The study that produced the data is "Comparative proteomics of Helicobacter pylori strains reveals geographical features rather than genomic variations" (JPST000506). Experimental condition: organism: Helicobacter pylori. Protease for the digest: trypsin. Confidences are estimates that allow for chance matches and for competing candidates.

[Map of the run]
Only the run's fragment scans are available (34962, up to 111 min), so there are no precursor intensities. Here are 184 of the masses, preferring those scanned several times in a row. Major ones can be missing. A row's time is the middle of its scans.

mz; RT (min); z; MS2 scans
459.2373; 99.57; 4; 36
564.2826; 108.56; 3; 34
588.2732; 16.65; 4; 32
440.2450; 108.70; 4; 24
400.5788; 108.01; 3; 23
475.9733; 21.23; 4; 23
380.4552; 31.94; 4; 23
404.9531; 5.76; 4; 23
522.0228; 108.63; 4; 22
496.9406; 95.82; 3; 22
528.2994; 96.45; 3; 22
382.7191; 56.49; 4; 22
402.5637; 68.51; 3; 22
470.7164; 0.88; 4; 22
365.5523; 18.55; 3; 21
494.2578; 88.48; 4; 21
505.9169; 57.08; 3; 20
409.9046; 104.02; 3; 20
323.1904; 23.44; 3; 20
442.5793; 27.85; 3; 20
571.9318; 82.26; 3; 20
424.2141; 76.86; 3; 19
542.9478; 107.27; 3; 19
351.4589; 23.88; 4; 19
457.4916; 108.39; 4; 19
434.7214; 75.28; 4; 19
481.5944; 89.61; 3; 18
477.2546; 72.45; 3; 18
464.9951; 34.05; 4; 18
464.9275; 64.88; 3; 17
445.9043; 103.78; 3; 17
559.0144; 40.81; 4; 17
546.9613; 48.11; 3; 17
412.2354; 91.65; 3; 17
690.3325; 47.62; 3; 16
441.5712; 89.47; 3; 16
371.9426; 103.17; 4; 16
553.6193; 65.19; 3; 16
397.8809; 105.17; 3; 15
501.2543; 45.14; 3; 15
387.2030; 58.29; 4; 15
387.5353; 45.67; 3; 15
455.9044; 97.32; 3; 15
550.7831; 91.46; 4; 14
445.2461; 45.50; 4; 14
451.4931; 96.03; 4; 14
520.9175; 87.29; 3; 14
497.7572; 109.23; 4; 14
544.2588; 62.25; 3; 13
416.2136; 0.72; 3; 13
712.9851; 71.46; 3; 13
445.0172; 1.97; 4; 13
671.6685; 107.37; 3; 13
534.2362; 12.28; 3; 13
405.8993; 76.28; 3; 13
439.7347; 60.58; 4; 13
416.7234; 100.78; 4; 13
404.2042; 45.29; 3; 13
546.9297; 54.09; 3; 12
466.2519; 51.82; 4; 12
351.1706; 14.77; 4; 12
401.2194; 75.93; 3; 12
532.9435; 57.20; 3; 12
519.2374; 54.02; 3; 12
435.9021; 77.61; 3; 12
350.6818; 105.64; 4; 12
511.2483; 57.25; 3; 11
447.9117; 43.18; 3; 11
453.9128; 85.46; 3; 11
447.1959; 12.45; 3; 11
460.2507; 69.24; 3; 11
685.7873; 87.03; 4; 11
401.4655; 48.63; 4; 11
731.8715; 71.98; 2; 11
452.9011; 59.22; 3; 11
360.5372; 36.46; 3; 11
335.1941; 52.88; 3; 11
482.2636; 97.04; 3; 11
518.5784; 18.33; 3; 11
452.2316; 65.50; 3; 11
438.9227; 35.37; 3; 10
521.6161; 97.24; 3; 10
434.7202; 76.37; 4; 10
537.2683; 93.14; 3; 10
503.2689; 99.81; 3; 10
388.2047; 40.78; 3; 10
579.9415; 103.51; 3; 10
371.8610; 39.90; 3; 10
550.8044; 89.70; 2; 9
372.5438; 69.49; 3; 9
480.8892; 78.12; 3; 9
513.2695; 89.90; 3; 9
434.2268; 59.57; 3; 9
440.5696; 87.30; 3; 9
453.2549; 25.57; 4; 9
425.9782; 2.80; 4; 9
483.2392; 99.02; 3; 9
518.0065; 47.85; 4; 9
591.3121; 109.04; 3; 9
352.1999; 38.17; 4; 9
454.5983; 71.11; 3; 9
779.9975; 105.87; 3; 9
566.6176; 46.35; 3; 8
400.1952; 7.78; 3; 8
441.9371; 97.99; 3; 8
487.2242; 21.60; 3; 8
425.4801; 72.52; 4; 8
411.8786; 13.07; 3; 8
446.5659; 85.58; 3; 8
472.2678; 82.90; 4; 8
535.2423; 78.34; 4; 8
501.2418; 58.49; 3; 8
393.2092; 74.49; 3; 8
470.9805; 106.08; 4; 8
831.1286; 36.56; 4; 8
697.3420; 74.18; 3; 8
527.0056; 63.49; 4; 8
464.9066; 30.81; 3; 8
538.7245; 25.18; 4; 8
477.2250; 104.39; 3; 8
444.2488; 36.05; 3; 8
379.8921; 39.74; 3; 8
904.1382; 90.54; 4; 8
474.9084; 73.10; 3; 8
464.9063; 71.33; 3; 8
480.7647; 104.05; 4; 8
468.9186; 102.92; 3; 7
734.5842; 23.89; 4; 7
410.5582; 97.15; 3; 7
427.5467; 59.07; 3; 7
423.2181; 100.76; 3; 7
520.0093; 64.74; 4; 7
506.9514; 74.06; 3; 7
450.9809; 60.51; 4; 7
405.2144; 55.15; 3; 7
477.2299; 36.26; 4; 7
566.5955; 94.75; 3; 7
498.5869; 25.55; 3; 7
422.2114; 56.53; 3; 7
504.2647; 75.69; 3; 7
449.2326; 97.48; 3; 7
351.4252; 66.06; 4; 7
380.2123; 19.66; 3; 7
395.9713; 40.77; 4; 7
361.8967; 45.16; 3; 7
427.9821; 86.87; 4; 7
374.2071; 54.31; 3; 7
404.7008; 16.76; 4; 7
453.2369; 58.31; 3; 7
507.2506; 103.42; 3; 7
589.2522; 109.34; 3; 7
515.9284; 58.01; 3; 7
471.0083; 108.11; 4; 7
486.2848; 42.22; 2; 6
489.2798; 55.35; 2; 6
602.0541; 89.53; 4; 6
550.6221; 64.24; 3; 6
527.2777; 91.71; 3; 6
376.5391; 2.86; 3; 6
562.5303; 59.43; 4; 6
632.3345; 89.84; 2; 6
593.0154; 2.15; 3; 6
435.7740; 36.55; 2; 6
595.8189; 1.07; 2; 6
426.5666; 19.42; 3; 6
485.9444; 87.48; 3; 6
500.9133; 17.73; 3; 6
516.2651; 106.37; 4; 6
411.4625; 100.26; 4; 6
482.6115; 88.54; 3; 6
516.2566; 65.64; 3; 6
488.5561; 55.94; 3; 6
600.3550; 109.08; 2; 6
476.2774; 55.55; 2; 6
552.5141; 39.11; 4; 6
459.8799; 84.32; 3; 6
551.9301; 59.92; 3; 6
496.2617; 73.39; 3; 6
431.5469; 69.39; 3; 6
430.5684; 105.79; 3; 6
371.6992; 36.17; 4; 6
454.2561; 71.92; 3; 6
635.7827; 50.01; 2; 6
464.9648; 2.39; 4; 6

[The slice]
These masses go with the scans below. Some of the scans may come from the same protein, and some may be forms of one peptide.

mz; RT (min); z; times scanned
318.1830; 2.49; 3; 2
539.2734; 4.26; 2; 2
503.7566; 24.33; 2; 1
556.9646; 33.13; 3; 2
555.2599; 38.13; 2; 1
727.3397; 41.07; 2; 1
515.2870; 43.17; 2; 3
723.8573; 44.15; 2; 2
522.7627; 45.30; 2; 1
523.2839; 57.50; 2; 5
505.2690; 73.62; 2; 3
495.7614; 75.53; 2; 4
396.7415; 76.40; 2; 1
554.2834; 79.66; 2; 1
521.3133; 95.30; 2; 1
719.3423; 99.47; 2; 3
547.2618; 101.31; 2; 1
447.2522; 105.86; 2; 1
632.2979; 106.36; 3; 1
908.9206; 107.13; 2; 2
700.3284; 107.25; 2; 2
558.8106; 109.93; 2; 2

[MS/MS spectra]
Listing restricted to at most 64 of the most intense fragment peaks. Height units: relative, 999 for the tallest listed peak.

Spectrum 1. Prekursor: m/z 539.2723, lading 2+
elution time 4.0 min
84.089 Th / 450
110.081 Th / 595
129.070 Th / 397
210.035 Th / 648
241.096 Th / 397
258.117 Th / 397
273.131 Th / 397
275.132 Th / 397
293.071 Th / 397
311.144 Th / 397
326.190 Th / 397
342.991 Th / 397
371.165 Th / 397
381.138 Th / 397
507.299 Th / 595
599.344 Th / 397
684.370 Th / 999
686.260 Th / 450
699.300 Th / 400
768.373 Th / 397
Suggested sequence: none found

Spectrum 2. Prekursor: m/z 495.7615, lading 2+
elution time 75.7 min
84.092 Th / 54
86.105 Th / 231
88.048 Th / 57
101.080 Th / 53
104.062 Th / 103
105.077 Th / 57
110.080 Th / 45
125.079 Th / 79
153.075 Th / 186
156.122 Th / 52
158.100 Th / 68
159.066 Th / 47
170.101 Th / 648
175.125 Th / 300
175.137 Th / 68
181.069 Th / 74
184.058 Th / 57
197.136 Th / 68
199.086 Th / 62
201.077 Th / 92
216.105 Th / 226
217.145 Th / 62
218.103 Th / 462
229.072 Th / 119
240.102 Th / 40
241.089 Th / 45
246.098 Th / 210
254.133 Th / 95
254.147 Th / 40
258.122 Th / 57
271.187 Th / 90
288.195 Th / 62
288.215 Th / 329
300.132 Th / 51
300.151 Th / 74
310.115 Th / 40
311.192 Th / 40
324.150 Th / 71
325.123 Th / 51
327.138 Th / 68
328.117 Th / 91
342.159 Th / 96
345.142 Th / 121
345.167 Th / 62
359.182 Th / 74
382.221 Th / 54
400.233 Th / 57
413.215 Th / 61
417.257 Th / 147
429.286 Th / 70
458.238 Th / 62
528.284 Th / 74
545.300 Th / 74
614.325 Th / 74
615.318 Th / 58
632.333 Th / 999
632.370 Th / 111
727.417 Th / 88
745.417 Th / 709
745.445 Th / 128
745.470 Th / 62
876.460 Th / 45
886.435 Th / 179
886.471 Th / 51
Suggested sequence: NMISQEIR
Conf.: almost certain
From: a variant or close relative of ATP synthase gamma chain (atpG, P56082)
Fragment matches: 345.142 int SQE | 359.182 b3 | 528.284 y4-NH3 | 545.300 y4 | 614.325 y5-H2O | 615.318 y5-NH3 | 632.333 y5 | 727.417 y6-H2O | 745.417 y6 | 876.460 y7

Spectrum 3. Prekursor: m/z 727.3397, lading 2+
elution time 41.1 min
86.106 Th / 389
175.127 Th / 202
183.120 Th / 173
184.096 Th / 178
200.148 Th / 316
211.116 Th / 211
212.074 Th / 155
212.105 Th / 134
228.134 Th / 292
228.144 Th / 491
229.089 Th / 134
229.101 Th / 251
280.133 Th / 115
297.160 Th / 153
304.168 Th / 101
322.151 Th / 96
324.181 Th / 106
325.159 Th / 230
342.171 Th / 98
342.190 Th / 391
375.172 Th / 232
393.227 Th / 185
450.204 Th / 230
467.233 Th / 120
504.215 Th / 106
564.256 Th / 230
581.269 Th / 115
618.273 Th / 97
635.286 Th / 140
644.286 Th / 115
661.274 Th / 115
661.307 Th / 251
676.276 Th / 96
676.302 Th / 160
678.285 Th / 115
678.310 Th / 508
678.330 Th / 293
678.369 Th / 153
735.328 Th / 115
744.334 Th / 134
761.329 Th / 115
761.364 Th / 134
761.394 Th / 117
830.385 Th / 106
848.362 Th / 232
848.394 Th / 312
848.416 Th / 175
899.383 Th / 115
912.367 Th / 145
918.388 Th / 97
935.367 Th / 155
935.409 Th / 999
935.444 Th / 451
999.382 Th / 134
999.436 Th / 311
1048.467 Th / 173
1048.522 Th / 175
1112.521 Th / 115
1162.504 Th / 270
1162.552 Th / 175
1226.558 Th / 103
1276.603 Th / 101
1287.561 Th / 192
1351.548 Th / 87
Suggested sequence: INNLSSM[Oxidation]PNYER
Conf.: highly likely
From: ATP synthase gamma chain (atpG, P56082)
Fragment matches: 228.134 b2 | 304.168 y2 | 325.159 b3-NH3 | 342.171 b3 | 450.204 y3-NH3 | 467.233 y3 | 564.256 y4-NH3 | 581.269 y4 | 661.307 y5-NH3 | 678.330 y5 | 761.364 y6-CH4SO | 848.394 y7-CH4SO | 999.436 y8 | 1048.522 y9-CH4SO | 1112.521 y9 | 1226.558 y10 | 1276.603 y11-CH4SO

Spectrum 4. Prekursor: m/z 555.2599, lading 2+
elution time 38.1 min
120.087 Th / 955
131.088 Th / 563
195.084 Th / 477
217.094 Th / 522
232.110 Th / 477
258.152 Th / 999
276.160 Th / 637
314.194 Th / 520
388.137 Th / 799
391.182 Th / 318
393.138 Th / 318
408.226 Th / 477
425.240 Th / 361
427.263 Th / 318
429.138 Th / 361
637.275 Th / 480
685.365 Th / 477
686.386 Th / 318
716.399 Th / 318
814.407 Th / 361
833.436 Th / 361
Suggested sequence: EM[Oxidation]SELLDEK
Conf.: highly likely
From: Flagellar protein FlgN (BB451_04730, A0A1V3BEU0)
Fragment matches: 276.160 y2 | 391.182 y3 | 833.436 y7

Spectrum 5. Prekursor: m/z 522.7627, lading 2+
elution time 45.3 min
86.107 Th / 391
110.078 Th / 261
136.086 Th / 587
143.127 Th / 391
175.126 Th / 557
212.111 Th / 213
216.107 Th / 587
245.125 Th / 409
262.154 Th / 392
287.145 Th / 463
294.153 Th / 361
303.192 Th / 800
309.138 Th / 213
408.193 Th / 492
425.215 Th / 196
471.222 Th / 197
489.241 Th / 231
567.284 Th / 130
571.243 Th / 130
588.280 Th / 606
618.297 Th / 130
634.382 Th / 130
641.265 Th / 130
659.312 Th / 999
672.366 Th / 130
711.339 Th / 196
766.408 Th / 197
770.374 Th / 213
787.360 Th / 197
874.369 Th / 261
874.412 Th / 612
Suggested sequence: GLSQAYYSR
Conf.: almost certain
From: Acetone carboxylase subunit alpha (AM496_06920, A0ABD4B4G7)
Fragment matches: 245.125 y2-NH3 | 262.154 y2 | 408.193 y3-NH3 | 425.215 y3 | 571.243 y4-NH3 | 588.280 y4 | 659.312 y5 | 787.360 y6 | 874.412 y7

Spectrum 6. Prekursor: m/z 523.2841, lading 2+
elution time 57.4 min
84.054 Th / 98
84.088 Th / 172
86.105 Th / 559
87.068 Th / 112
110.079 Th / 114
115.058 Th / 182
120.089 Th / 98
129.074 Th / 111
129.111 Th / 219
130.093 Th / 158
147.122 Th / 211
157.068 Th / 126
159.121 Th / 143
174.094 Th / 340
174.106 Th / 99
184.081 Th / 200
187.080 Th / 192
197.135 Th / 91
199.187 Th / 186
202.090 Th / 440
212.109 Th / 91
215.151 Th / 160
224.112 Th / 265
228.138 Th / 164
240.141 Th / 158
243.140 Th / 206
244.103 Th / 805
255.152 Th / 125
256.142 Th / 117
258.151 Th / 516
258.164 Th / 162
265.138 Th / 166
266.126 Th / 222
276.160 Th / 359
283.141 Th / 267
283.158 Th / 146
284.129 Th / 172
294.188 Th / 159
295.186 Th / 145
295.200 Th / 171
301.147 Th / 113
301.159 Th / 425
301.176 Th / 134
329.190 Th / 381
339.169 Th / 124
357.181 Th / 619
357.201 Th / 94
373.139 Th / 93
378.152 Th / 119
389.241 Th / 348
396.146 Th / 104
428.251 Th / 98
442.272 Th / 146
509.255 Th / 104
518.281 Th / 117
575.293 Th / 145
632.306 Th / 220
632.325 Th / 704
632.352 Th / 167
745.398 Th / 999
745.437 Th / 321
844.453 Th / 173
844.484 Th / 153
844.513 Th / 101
Suggested sequence: NSVLGGEIEK
Conf.: almost certain
From: Chemotaxis protein CheY (AA973_01960, A0A1A9HAR0)
Fragment matches: 276.160 y2 | 283.141 b3-H2O | 284.129 b3-NH3 | 301.147 b3 | 389.241 y3 | 518.281 y4 | 575.293 y5 | 632.325 y6 | 745.398 y7 | 844.484 y8

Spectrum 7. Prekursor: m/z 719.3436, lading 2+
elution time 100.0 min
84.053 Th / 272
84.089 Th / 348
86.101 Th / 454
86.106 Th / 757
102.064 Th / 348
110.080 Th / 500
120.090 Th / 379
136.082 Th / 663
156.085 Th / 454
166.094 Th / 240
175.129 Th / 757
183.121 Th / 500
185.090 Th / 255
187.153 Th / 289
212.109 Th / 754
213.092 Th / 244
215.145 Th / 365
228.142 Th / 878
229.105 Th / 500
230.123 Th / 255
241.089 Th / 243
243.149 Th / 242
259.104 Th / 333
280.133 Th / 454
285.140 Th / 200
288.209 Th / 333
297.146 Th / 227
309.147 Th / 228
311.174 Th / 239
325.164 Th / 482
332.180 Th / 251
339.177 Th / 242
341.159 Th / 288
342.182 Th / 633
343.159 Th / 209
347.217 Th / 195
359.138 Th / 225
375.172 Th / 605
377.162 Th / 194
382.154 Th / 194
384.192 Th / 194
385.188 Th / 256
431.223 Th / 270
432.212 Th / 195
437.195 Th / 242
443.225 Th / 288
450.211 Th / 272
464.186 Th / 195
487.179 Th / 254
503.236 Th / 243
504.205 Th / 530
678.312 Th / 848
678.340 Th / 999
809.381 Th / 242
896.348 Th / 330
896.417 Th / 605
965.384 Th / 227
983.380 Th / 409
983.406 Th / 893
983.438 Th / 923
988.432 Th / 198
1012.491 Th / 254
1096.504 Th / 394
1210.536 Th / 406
Suggested sequence: INNLSSMPNYER
Conf.: highly likely
From: ATP synthase gamma chain (atpG, P56082)
Fragment matches: 342.182 b3 | 678.312 y5 | 983.438 y8 | 1096.504 y9 | 1210.536 y10

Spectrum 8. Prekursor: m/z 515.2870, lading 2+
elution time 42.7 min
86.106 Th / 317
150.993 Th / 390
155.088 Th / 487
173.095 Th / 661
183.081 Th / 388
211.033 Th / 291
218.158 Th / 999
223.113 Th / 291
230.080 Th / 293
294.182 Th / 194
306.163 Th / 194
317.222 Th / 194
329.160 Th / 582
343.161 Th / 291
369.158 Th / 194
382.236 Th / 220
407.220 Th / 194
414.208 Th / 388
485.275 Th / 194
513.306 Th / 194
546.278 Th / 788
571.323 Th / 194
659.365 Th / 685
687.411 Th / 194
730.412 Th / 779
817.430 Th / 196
Suggested sequence: EAVAINDVAK
Conf.: highly likely
From: Small ribosomal subunit protein bS20 (rpsT, Q9ZMZ1)
Fragment matches: 173.095 a2 | 317.222 y3 | 343.161 int IND | 546.278 y5 | 659.365 y6 | 730.412 y7

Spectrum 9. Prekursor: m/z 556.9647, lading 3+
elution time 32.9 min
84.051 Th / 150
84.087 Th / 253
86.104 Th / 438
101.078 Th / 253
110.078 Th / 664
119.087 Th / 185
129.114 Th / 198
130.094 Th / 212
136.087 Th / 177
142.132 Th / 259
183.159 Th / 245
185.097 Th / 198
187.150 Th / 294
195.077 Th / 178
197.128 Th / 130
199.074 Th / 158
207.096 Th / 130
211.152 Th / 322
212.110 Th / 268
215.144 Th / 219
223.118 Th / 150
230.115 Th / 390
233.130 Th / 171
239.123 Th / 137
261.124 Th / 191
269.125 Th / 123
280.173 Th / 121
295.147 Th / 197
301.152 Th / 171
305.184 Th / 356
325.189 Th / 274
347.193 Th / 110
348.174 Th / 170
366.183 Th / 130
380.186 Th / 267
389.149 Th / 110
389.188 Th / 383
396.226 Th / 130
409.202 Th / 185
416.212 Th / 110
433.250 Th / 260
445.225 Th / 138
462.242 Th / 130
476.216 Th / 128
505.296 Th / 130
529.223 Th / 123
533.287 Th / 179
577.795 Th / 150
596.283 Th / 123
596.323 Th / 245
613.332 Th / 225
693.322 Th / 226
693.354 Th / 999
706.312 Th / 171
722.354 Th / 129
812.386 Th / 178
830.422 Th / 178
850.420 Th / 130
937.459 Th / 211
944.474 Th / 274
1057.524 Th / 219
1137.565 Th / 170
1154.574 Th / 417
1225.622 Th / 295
Suggested sequence: LTTQAPINHPYQSAK
Conf.: more likely than not
Competing matches: LTAQTPINHPYQSAK (less likely)
The fragments do not clearly separate these candidates.
From: a variant or close relative of Phenylalanine--tRNA ligase beta subunit (pheT, P56145), if the peptide is right
Fragment matches (first sequence): 197.128 b2-H2O | 301.152 int TQA | 305.184 y3 | 396.226 int APIN | 416.212 y4-NH3 | 462.242 int PINH | 476.216 int PYQS | 577.795 y10++ | 613.332 y11++ | 693.354 y6 | 830.422 y7 | 944.474 y8 | 1057.524 y9 | 1137.565 y10-NH3 | 1154.574 y10 | 1225.622 y11

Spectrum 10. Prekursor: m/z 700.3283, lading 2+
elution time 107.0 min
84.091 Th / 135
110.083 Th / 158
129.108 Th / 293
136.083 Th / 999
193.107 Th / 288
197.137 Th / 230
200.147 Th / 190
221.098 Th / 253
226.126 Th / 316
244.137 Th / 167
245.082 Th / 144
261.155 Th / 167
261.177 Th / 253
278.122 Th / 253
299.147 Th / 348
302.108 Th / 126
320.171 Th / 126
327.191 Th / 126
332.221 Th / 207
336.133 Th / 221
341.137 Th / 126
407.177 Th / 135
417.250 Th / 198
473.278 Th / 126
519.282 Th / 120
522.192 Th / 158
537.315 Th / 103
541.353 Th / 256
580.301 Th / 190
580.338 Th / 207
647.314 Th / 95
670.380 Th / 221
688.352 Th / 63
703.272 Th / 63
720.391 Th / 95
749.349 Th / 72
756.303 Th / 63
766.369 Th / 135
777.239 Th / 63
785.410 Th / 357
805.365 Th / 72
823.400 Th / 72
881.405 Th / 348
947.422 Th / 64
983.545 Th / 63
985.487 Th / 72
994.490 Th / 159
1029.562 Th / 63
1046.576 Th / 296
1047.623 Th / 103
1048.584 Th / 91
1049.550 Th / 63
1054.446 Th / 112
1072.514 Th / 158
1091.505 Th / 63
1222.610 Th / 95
Suggested sequence: AGYNLDADYGVNK
Conf.: highly likely
From: Lipid A deacylase LpxR family protein (EC547_00070, A0AB37V1S1)
Fragment matches: 261.155 y2 | 417.250 y4 | 580.301 y5 | 749.349 y7-NH3 | 766.369 y7 | 881.405 y8 | 994.490 y9 | 1091.505 y10-NH3

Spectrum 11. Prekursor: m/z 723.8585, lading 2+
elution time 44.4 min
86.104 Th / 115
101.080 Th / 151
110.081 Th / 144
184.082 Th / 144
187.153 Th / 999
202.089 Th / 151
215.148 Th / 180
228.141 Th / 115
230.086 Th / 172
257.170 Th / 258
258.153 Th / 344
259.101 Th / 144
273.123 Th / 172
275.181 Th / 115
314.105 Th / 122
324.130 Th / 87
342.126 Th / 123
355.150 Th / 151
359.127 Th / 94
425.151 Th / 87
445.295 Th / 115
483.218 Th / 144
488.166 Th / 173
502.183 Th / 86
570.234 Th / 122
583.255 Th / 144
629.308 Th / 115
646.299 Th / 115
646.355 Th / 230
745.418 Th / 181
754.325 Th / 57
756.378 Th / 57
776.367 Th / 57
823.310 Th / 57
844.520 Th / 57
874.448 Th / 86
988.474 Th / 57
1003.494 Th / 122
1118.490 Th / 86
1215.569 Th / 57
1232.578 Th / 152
Suggested sequence: TLNDEEVNSAVQK
Conf.: highly likely
From: Phenylalanine--tRNA ligase beta subunit (pheT, P56145)
Fragment matches: 646.355 y6 | 745.418 y7 | 874.448 y8 | 1003.494 y9 | 1215.569 y11-NH3 | 1232.578 y11

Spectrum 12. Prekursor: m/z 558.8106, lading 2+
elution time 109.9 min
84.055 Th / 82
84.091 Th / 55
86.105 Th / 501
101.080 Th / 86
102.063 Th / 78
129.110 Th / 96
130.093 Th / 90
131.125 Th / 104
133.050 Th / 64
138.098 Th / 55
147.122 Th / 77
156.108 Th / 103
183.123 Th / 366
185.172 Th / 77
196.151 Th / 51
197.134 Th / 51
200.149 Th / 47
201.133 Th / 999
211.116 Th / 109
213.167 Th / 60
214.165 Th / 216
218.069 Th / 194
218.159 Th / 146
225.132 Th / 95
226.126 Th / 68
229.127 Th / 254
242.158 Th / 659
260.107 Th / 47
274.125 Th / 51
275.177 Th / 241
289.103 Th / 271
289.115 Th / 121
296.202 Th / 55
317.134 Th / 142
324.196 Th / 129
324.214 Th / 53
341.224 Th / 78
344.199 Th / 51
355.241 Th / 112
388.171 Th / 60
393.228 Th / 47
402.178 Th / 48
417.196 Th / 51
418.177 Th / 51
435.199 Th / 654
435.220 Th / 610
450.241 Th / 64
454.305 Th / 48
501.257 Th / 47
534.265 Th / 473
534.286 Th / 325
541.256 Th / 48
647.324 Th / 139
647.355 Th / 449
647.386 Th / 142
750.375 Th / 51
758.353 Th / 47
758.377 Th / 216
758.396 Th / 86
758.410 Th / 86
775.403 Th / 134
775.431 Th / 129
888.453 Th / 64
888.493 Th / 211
Suggested sequence: EVLQIVC[Carbamidomethyl]GAK
Conf.: almost certain
From: Phenylalanine--tRNA ligase beta subunit (pheT, P56145)
Fragment matches: 324.196 b3-H2O | 418.177 y4-NH3 | 435.199 y4 | 534.265 y5 | 647.355 y6 | 758.396 y7-NH3 | 775.403 y7 | 888.493 y8

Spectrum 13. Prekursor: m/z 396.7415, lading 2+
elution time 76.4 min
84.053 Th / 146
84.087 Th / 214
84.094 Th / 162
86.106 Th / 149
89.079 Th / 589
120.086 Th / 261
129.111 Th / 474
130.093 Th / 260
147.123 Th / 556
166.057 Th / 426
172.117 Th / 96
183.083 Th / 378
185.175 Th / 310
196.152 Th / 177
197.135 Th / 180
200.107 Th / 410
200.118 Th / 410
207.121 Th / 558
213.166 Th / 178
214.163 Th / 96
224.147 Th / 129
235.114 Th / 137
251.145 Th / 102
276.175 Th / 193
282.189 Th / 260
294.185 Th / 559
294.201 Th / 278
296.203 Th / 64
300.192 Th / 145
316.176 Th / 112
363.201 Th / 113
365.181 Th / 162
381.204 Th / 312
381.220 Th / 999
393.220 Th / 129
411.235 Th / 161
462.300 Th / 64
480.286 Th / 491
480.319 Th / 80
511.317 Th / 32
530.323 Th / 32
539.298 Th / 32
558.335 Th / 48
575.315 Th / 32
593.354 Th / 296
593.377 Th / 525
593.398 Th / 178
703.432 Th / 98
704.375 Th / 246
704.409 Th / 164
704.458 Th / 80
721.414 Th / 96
Suggested sequence: AQLVSFK
Conf.: almost certain
From: Methyl-accepting chemotaxis protein (F7218_01955, A0A7K1NZ06)
Fragment matches: 200.107 b2 | 276.175 y2-H2O | 294.185 y2 | 363.201 y3-H2O | 381.220 y3 | 480.286 y4 | 593.377 y5 | 703.432 y6-H2O | 704.409 y6-NH3

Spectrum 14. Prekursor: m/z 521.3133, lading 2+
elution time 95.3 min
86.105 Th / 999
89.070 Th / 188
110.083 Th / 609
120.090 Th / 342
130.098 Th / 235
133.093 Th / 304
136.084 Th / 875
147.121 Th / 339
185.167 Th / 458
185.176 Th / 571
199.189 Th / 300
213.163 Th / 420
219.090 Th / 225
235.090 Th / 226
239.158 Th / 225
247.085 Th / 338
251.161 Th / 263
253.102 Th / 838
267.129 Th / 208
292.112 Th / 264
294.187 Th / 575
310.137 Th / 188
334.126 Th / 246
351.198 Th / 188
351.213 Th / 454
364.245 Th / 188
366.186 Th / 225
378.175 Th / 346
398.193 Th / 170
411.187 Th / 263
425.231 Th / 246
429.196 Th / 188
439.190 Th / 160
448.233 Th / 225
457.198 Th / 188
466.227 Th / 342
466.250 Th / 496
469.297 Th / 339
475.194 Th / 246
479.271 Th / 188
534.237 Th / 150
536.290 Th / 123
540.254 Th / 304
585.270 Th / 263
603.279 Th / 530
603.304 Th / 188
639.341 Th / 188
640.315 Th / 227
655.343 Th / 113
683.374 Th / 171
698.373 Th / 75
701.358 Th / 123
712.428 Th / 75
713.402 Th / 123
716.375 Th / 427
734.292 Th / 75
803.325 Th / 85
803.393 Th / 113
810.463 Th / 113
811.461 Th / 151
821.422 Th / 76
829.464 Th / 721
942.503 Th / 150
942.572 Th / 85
Suggested sequence: VIIIHN[Deamidated]GFK
Conf.: more likely than not
From: ATP synthase gamma chain (atpG, P56082), if the peptide is right
Fragment matches: 185.167 a2 | 213.163 b2 | 294.187 y2 | 351.198 y3 | 466.227 y4 | 603.279 y5 | 716.375 y6 | 829.464 y7

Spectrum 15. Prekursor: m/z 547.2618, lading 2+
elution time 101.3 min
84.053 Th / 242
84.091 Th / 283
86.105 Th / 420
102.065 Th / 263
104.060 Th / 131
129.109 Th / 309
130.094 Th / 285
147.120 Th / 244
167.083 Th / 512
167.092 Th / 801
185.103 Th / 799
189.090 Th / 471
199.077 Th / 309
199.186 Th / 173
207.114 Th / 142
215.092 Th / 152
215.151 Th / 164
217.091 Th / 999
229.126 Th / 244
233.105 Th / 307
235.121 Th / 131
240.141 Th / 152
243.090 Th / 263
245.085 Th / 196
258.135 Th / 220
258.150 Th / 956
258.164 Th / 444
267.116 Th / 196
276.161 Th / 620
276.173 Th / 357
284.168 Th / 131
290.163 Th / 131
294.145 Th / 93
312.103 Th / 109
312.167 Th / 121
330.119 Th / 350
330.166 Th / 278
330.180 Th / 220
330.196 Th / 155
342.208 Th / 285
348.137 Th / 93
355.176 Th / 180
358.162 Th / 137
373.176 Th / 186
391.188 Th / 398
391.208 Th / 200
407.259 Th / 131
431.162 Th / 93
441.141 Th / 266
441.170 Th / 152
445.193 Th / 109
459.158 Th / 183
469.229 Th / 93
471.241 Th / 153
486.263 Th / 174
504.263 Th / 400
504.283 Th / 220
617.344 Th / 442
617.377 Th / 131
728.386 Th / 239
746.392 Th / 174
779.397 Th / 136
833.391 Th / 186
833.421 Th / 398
Suggested sequence: EMSELLDEK
Conf.: highly likely
From: Flagellar protein FlgN (BB451_04730, A0A1V3BEU0)
Fragment matches: 373.176 y3-H2O | 391.188 y3 | 459.158 b4-H2O | 486.263 y4-H2O | 504.263 y4 | 617.344 y5 | 728.386 y6-H2O | 746.392 y6 | 833.421 y7

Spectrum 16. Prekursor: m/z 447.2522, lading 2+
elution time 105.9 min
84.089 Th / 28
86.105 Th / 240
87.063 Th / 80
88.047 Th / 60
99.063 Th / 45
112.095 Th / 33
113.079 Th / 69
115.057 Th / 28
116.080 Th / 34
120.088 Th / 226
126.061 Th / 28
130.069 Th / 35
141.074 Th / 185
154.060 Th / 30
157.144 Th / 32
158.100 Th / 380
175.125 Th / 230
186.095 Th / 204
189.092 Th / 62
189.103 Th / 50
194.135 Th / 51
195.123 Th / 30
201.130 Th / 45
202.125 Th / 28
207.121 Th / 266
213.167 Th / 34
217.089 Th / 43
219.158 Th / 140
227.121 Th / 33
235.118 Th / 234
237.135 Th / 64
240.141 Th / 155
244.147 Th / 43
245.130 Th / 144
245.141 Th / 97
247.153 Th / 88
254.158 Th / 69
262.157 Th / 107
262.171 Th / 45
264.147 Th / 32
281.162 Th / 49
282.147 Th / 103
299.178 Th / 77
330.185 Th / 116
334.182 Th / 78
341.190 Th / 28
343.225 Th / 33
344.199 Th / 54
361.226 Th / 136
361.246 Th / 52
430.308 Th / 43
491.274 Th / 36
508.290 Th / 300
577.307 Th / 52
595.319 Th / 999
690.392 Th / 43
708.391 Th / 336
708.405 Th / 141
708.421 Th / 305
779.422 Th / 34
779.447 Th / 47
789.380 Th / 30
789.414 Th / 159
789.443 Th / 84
Suggested sequence: NALSFVSR
Conf.: almost certain
From: Chemotaxis protein CheY (AA973_01960, A0A1A9HAR0)
Fragment matches: 281.162 b3-H2O | 282.147 b3-NH3 | 344.199 y3-NH3 | 361.226 y3 | 508.290 y4 | 577.307 y5-H2O | 595.319 y5 | 690.392 y6-H2O | 708.405 y6 | 779.447 y7

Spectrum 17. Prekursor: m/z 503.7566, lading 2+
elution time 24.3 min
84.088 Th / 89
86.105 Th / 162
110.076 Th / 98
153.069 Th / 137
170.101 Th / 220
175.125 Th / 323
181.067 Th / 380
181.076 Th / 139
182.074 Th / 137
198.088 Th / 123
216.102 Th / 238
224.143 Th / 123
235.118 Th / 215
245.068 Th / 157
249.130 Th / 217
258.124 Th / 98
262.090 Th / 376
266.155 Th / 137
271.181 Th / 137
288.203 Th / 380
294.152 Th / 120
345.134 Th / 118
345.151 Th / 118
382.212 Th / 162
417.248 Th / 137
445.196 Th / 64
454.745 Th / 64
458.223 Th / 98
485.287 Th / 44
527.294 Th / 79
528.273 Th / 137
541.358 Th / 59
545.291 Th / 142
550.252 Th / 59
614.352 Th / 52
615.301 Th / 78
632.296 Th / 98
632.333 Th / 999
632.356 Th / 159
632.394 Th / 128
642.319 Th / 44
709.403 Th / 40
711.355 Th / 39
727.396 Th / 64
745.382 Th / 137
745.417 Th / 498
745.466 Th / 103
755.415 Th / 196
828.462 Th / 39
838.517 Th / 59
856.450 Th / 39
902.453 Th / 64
Suggested sequence: NM[Oxidation]ISQEIR
Conf.: almost certain
From: a variant or close relative of ATP synthase gamma chain (atpG, P56082)
Fragment matches: 198.088 b2-CH4SO | 262.090 b2 | 271.181 y2-NH3 | 288.203 y2 | 417.248 y3 | 458.223 int ISQE | 527.294 y4-H2O | 528.273 y4-NH3 | 615.301 y5-NH3 | 632.333 y5 | 727.396 y6-H2O | 745.417 y6 | 828.462 y7-CH4SO

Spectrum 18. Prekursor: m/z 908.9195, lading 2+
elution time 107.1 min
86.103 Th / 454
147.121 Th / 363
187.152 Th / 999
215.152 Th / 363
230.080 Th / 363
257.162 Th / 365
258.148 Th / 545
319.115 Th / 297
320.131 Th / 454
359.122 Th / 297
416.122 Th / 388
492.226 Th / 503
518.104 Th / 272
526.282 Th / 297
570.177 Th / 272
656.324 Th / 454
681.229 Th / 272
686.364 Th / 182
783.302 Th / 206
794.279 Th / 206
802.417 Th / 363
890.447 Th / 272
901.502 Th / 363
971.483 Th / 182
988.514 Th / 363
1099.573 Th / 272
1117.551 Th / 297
Suggested sequence: NDENNLESVYINHQK
Conf.: almost certain
From: Phenylalanine--tRNA ligase beta subunit (pheT, P56145)
Fragment matches: 230.080 b2 | 257.162 y2-H2O | 258.148 y2-NH3 | 359.122 b3 | 526.282 y4 | 570.177 b5-NH3 | 802.417 y6 | 901.502 y7 | 971.483 y8-NH3 | 988.514 y8 | 1099.573 y9-H2O | 1117.551 y9

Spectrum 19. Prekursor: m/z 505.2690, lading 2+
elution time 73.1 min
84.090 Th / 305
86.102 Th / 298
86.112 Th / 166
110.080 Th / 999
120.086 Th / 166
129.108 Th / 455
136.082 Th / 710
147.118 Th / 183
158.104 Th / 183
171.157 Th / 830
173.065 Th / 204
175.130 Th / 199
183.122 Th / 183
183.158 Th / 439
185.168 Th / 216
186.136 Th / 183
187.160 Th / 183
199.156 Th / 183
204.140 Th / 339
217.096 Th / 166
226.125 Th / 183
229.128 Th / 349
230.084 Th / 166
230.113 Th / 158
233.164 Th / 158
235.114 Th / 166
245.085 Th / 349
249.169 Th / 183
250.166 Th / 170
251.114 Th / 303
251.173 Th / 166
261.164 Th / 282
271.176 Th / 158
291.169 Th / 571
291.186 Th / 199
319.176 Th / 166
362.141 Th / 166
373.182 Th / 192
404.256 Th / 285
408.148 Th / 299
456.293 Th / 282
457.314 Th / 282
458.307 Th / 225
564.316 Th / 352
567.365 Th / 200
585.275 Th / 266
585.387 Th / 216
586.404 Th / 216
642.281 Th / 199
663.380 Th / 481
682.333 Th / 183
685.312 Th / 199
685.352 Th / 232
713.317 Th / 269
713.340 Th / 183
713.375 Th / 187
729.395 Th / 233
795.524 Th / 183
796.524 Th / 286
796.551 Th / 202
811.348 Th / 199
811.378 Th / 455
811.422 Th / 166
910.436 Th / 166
Suggested sequence: VVEDYLSGK
Conf.: highly likely
From: ATP synthase gamma chain (atpG, P56082)
Fragment matches: 291.169 y3 | 404.256 y4 | 682.333 y6 | 811.378 y7 | 910.436 y8

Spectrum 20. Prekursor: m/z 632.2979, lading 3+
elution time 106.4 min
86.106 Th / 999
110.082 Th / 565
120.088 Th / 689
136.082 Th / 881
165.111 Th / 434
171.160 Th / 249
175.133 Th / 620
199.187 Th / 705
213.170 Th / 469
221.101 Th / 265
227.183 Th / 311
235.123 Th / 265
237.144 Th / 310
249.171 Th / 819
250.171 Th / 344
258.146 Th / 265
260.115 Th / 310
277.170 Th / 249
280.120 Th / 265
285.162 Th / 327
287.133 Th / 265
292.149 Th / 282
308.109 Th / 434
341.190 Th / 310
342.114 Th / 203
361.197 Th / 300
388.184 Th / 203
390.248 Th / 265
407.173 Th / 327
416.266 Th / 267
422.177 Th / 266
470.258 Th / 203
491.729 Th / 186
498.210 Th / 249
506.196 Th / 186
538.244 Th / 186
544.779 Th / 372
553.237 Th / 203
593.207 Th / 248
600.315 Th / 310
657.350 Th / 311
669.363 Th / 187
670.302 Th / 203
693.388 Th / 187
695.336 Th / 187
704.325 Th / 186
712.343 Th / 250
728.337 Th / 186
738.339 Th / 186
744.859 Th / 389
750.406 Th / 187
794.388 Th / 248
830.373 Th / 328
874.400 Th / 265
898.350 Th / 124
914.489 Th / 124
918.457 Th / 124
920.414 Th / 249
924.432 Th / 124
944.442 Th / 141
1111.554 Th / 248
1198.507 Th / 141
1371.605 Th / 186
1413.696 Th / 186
Suggested sequence: FC[Carbamidomethyl]VVEGDLQTNRDADR
Conf.: highly likely
From: Hydrogenase/urease maturation factor HypB (hypB, O25560)
Fragment matches: 308.109 b2 | 407.173 b3 | 544.779 y9++ | 728.337 y6-H2O | 744.859 y13++ | 794.388 y14++ | 830.373 y7-NH3 | 874.400 y15++ | 920.414 b8 | 1371.605 y12-H2O

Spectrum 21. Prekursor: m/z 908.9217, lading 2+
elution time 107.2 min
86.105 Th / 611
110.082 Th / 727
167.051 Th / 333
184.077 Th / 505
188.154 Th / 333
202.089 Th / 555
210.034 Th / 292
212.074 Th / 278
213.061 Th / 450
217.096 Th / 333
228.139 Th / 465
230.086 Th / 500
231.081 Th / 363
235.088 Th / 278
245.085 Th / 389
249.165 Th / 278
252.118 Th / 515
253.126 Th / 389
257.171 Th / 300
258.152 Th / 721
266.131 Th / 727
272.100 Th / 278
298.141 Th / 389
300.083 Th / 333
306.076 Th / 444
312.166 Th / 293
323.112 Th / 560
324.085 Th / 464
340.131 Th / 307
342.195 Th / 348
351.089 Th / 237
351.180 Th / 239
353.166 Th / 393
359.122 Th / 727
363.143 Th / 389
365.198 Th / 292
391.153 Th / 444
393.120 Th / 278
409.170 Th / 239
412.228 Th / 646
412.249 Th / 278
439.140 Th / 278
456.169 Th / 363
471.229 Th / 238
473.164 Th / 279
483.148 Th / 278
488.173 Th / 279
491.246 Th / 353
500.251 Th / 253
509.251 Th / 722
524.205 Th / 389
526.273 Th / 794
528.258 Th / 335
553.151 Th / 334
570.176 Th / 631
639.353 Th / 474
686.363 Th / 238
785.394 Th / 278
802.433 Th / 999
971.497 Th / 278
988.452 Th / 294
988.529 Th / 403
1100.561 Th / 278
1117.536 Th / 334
The same precursor as scan 18 and at about the same time. The peaks in common include that scan's b3, y4, y6 and y8.
Suggested sequence: NDENNLESVYINHQK
Conf.: almost certain
From: Phenylalanine--tRNA ligase beta subunit (pheT, P56145)
Fragment matches: 359.122 b3 | 412.228 y3 | 473.164 b4 | 509.251 y4-NH3 | 526.273 y4 | 528.258 int YINH | 570.176 b5-NH3 | 639.353 y5 | 785.394 y6-NH3 | 802.433 y6 | 971.497 y8-NH3 | 988.529 y8

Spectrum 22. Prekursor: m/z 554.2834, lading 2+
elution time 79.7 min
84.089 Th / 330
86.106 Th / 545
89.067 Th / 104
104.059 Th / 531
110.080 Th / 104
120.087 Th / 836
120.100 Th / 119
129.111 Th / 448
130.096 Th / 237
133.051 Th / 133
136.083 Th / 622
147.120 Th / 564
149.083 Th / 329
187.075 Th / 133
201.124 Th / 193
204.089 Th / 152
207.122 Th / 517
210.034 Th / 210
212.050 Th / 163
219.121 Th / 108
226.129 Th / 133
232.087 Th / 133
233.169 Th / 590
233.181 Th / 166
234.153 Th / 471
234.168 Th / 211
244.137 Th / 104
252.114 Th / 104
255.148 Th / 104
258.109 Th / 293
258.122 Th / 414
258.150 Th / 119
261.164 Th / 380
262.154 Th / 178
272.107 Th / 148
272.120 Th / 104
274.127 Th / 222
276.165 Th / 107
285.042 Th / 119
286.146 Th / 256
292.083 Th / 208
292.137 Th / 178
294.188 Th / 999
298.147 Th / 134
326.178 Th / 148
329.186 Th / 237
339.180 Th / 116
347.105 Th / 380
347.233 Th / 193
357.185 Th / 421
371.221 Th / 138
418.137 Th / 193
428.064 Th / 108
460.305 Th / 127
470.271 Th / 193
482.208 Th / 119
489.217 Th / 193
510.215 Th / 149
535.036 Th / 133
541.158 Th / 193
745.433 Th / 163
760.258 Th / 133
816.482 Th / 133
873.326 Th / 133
Suggested sequence: MC[Carbamidomethyl]ADAVIISK
Conf.: less likely
From: Hydrogenase/urease maturation factor HypB (hypB, O25560), if the peptide is right
Fragment matches: 292.083 b2 | 347.233 y3 | 460.305 y4 | 745.433 y7 | 816.482 y8

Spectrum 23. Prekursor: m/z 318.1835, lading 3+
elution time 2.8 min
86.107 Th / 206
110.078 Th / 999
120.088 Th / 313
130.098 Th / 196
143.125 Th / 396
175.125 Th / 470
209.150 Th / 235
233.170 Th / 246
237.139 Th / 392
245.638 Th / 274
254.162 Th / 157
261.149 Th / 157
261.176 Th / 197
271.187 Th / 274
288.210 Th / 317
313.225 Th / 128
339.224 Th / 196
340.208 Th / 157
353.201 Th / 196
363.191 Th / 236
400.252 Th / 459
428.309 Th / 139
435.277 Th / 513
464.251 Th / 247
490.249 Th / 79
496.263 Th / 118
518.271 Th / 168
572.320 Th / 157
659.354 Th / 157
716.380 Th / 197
Suggested sequence: HVGSHFLR
Conf.: highly likely
From: Flagellar protein FlgN (BB451_04730, A0A1V3BEU0)
Fragment matches: 237.139 b2 | 435.277 y3 | 572.320 y4 | 659.354 y5 | 716.380 y6

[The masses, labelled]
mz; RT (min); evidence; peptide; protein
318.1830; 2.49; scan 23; HVGSHFLR; Flagellar protein FlgN (A0A1V3BEU0)
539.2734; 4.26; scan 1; no label; -
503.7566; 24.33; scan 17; NM[Oxidation]ISQEIR; a variant or close relative of atpG
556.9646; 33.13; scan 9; LTTQAPINHPYQSAK (uncertain); a variant or close relative of pheT, if the peptide is right
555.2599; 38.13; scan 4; EM[Oxidation]SELLDEK; Flagellar protein FlgN (A0A1V3BEU0)
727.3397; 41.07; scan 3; INNLSSM[Oxidation]PNYER; atpG
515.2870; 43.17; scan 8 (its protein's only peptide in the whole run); EAVAINDVAK; rpsT (rests on one peptide)
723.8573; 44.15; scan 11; TLNDEEVNSAVQK; pheT
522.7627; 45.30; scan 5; GLSQAYYSR; Acetone carboxylase subunit alpha (A0ABD4B4G7)
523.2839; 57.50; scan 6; NSVLGGEIEK; Chemotaxis protein CheY (A0A1A9HAR0)
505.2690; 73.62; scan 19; VVEDYLSGK; atpG
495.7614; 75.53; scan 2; NMISQEIR; a variant or close relative of atpG
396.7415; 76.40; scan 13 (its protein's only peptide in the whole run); AQLVSFK; Methyl-accepting chemotaxis protein (A0A7K1NZ06) (rests on one peptide)
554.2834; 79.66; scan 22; MC[Carbamidomethyl]ADAVIISK (only a guess); hypB, if the peptide is right
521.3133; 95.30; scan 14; VIIIHN[Deamidated]GFK (uncertain); atpG, if the peptide is right
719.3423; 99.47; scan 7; INNLSSMPNYER; atpG
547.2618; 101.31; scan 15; EMSELLDEK; Flagellar protein FlgN (A0A1V3BEU0)
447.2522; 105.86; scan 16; NALSFVSR; Chemotaxis protein CheY (A0A1A9HAR0)
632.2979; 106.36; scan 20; FC[Carbamidomethyl]VVEGDLQTNRDADR; hypB
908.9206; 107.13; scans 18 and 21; NDENNLESVYINHQK; pheT
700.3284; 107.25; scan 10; AGYNLDADYGVNK; Lipid A deacylase LpxR family protein (A0AB37V1S1)
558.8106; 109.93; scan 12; EVLQIVC[Carbamidomethyl]GAK; pheT

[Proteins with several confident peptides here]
- Scans 2, 3, 7, 17 and 19: 3 peptides of ATP synthase gamma chain (atpG, P56082) or of its close relatives. Scan 14 may belong here too.
- Scans 4, 15 and 23: 2 peptides of Flagellar protein FlgN (BB451_04730, A0A1V3BEU0). These scans cover residues 73-81 and 134-141 of its 144 residues.
- Scans 6 and 16: 2 peptides of Chemotaxis protein CheY (AA973_01960, A0A1A9HAR0). These scans cover residues 9-18 and 54-61 of its 223 residues.
- Scans 11, 12, 18 and 21: 3 peptides of Phenylalanine--tRNA ligase beta subunit (pheT, P56145). These scans cover residues 71-80, 276-290 and 737-749 of its 764 residues. Scan 9 may belong here too.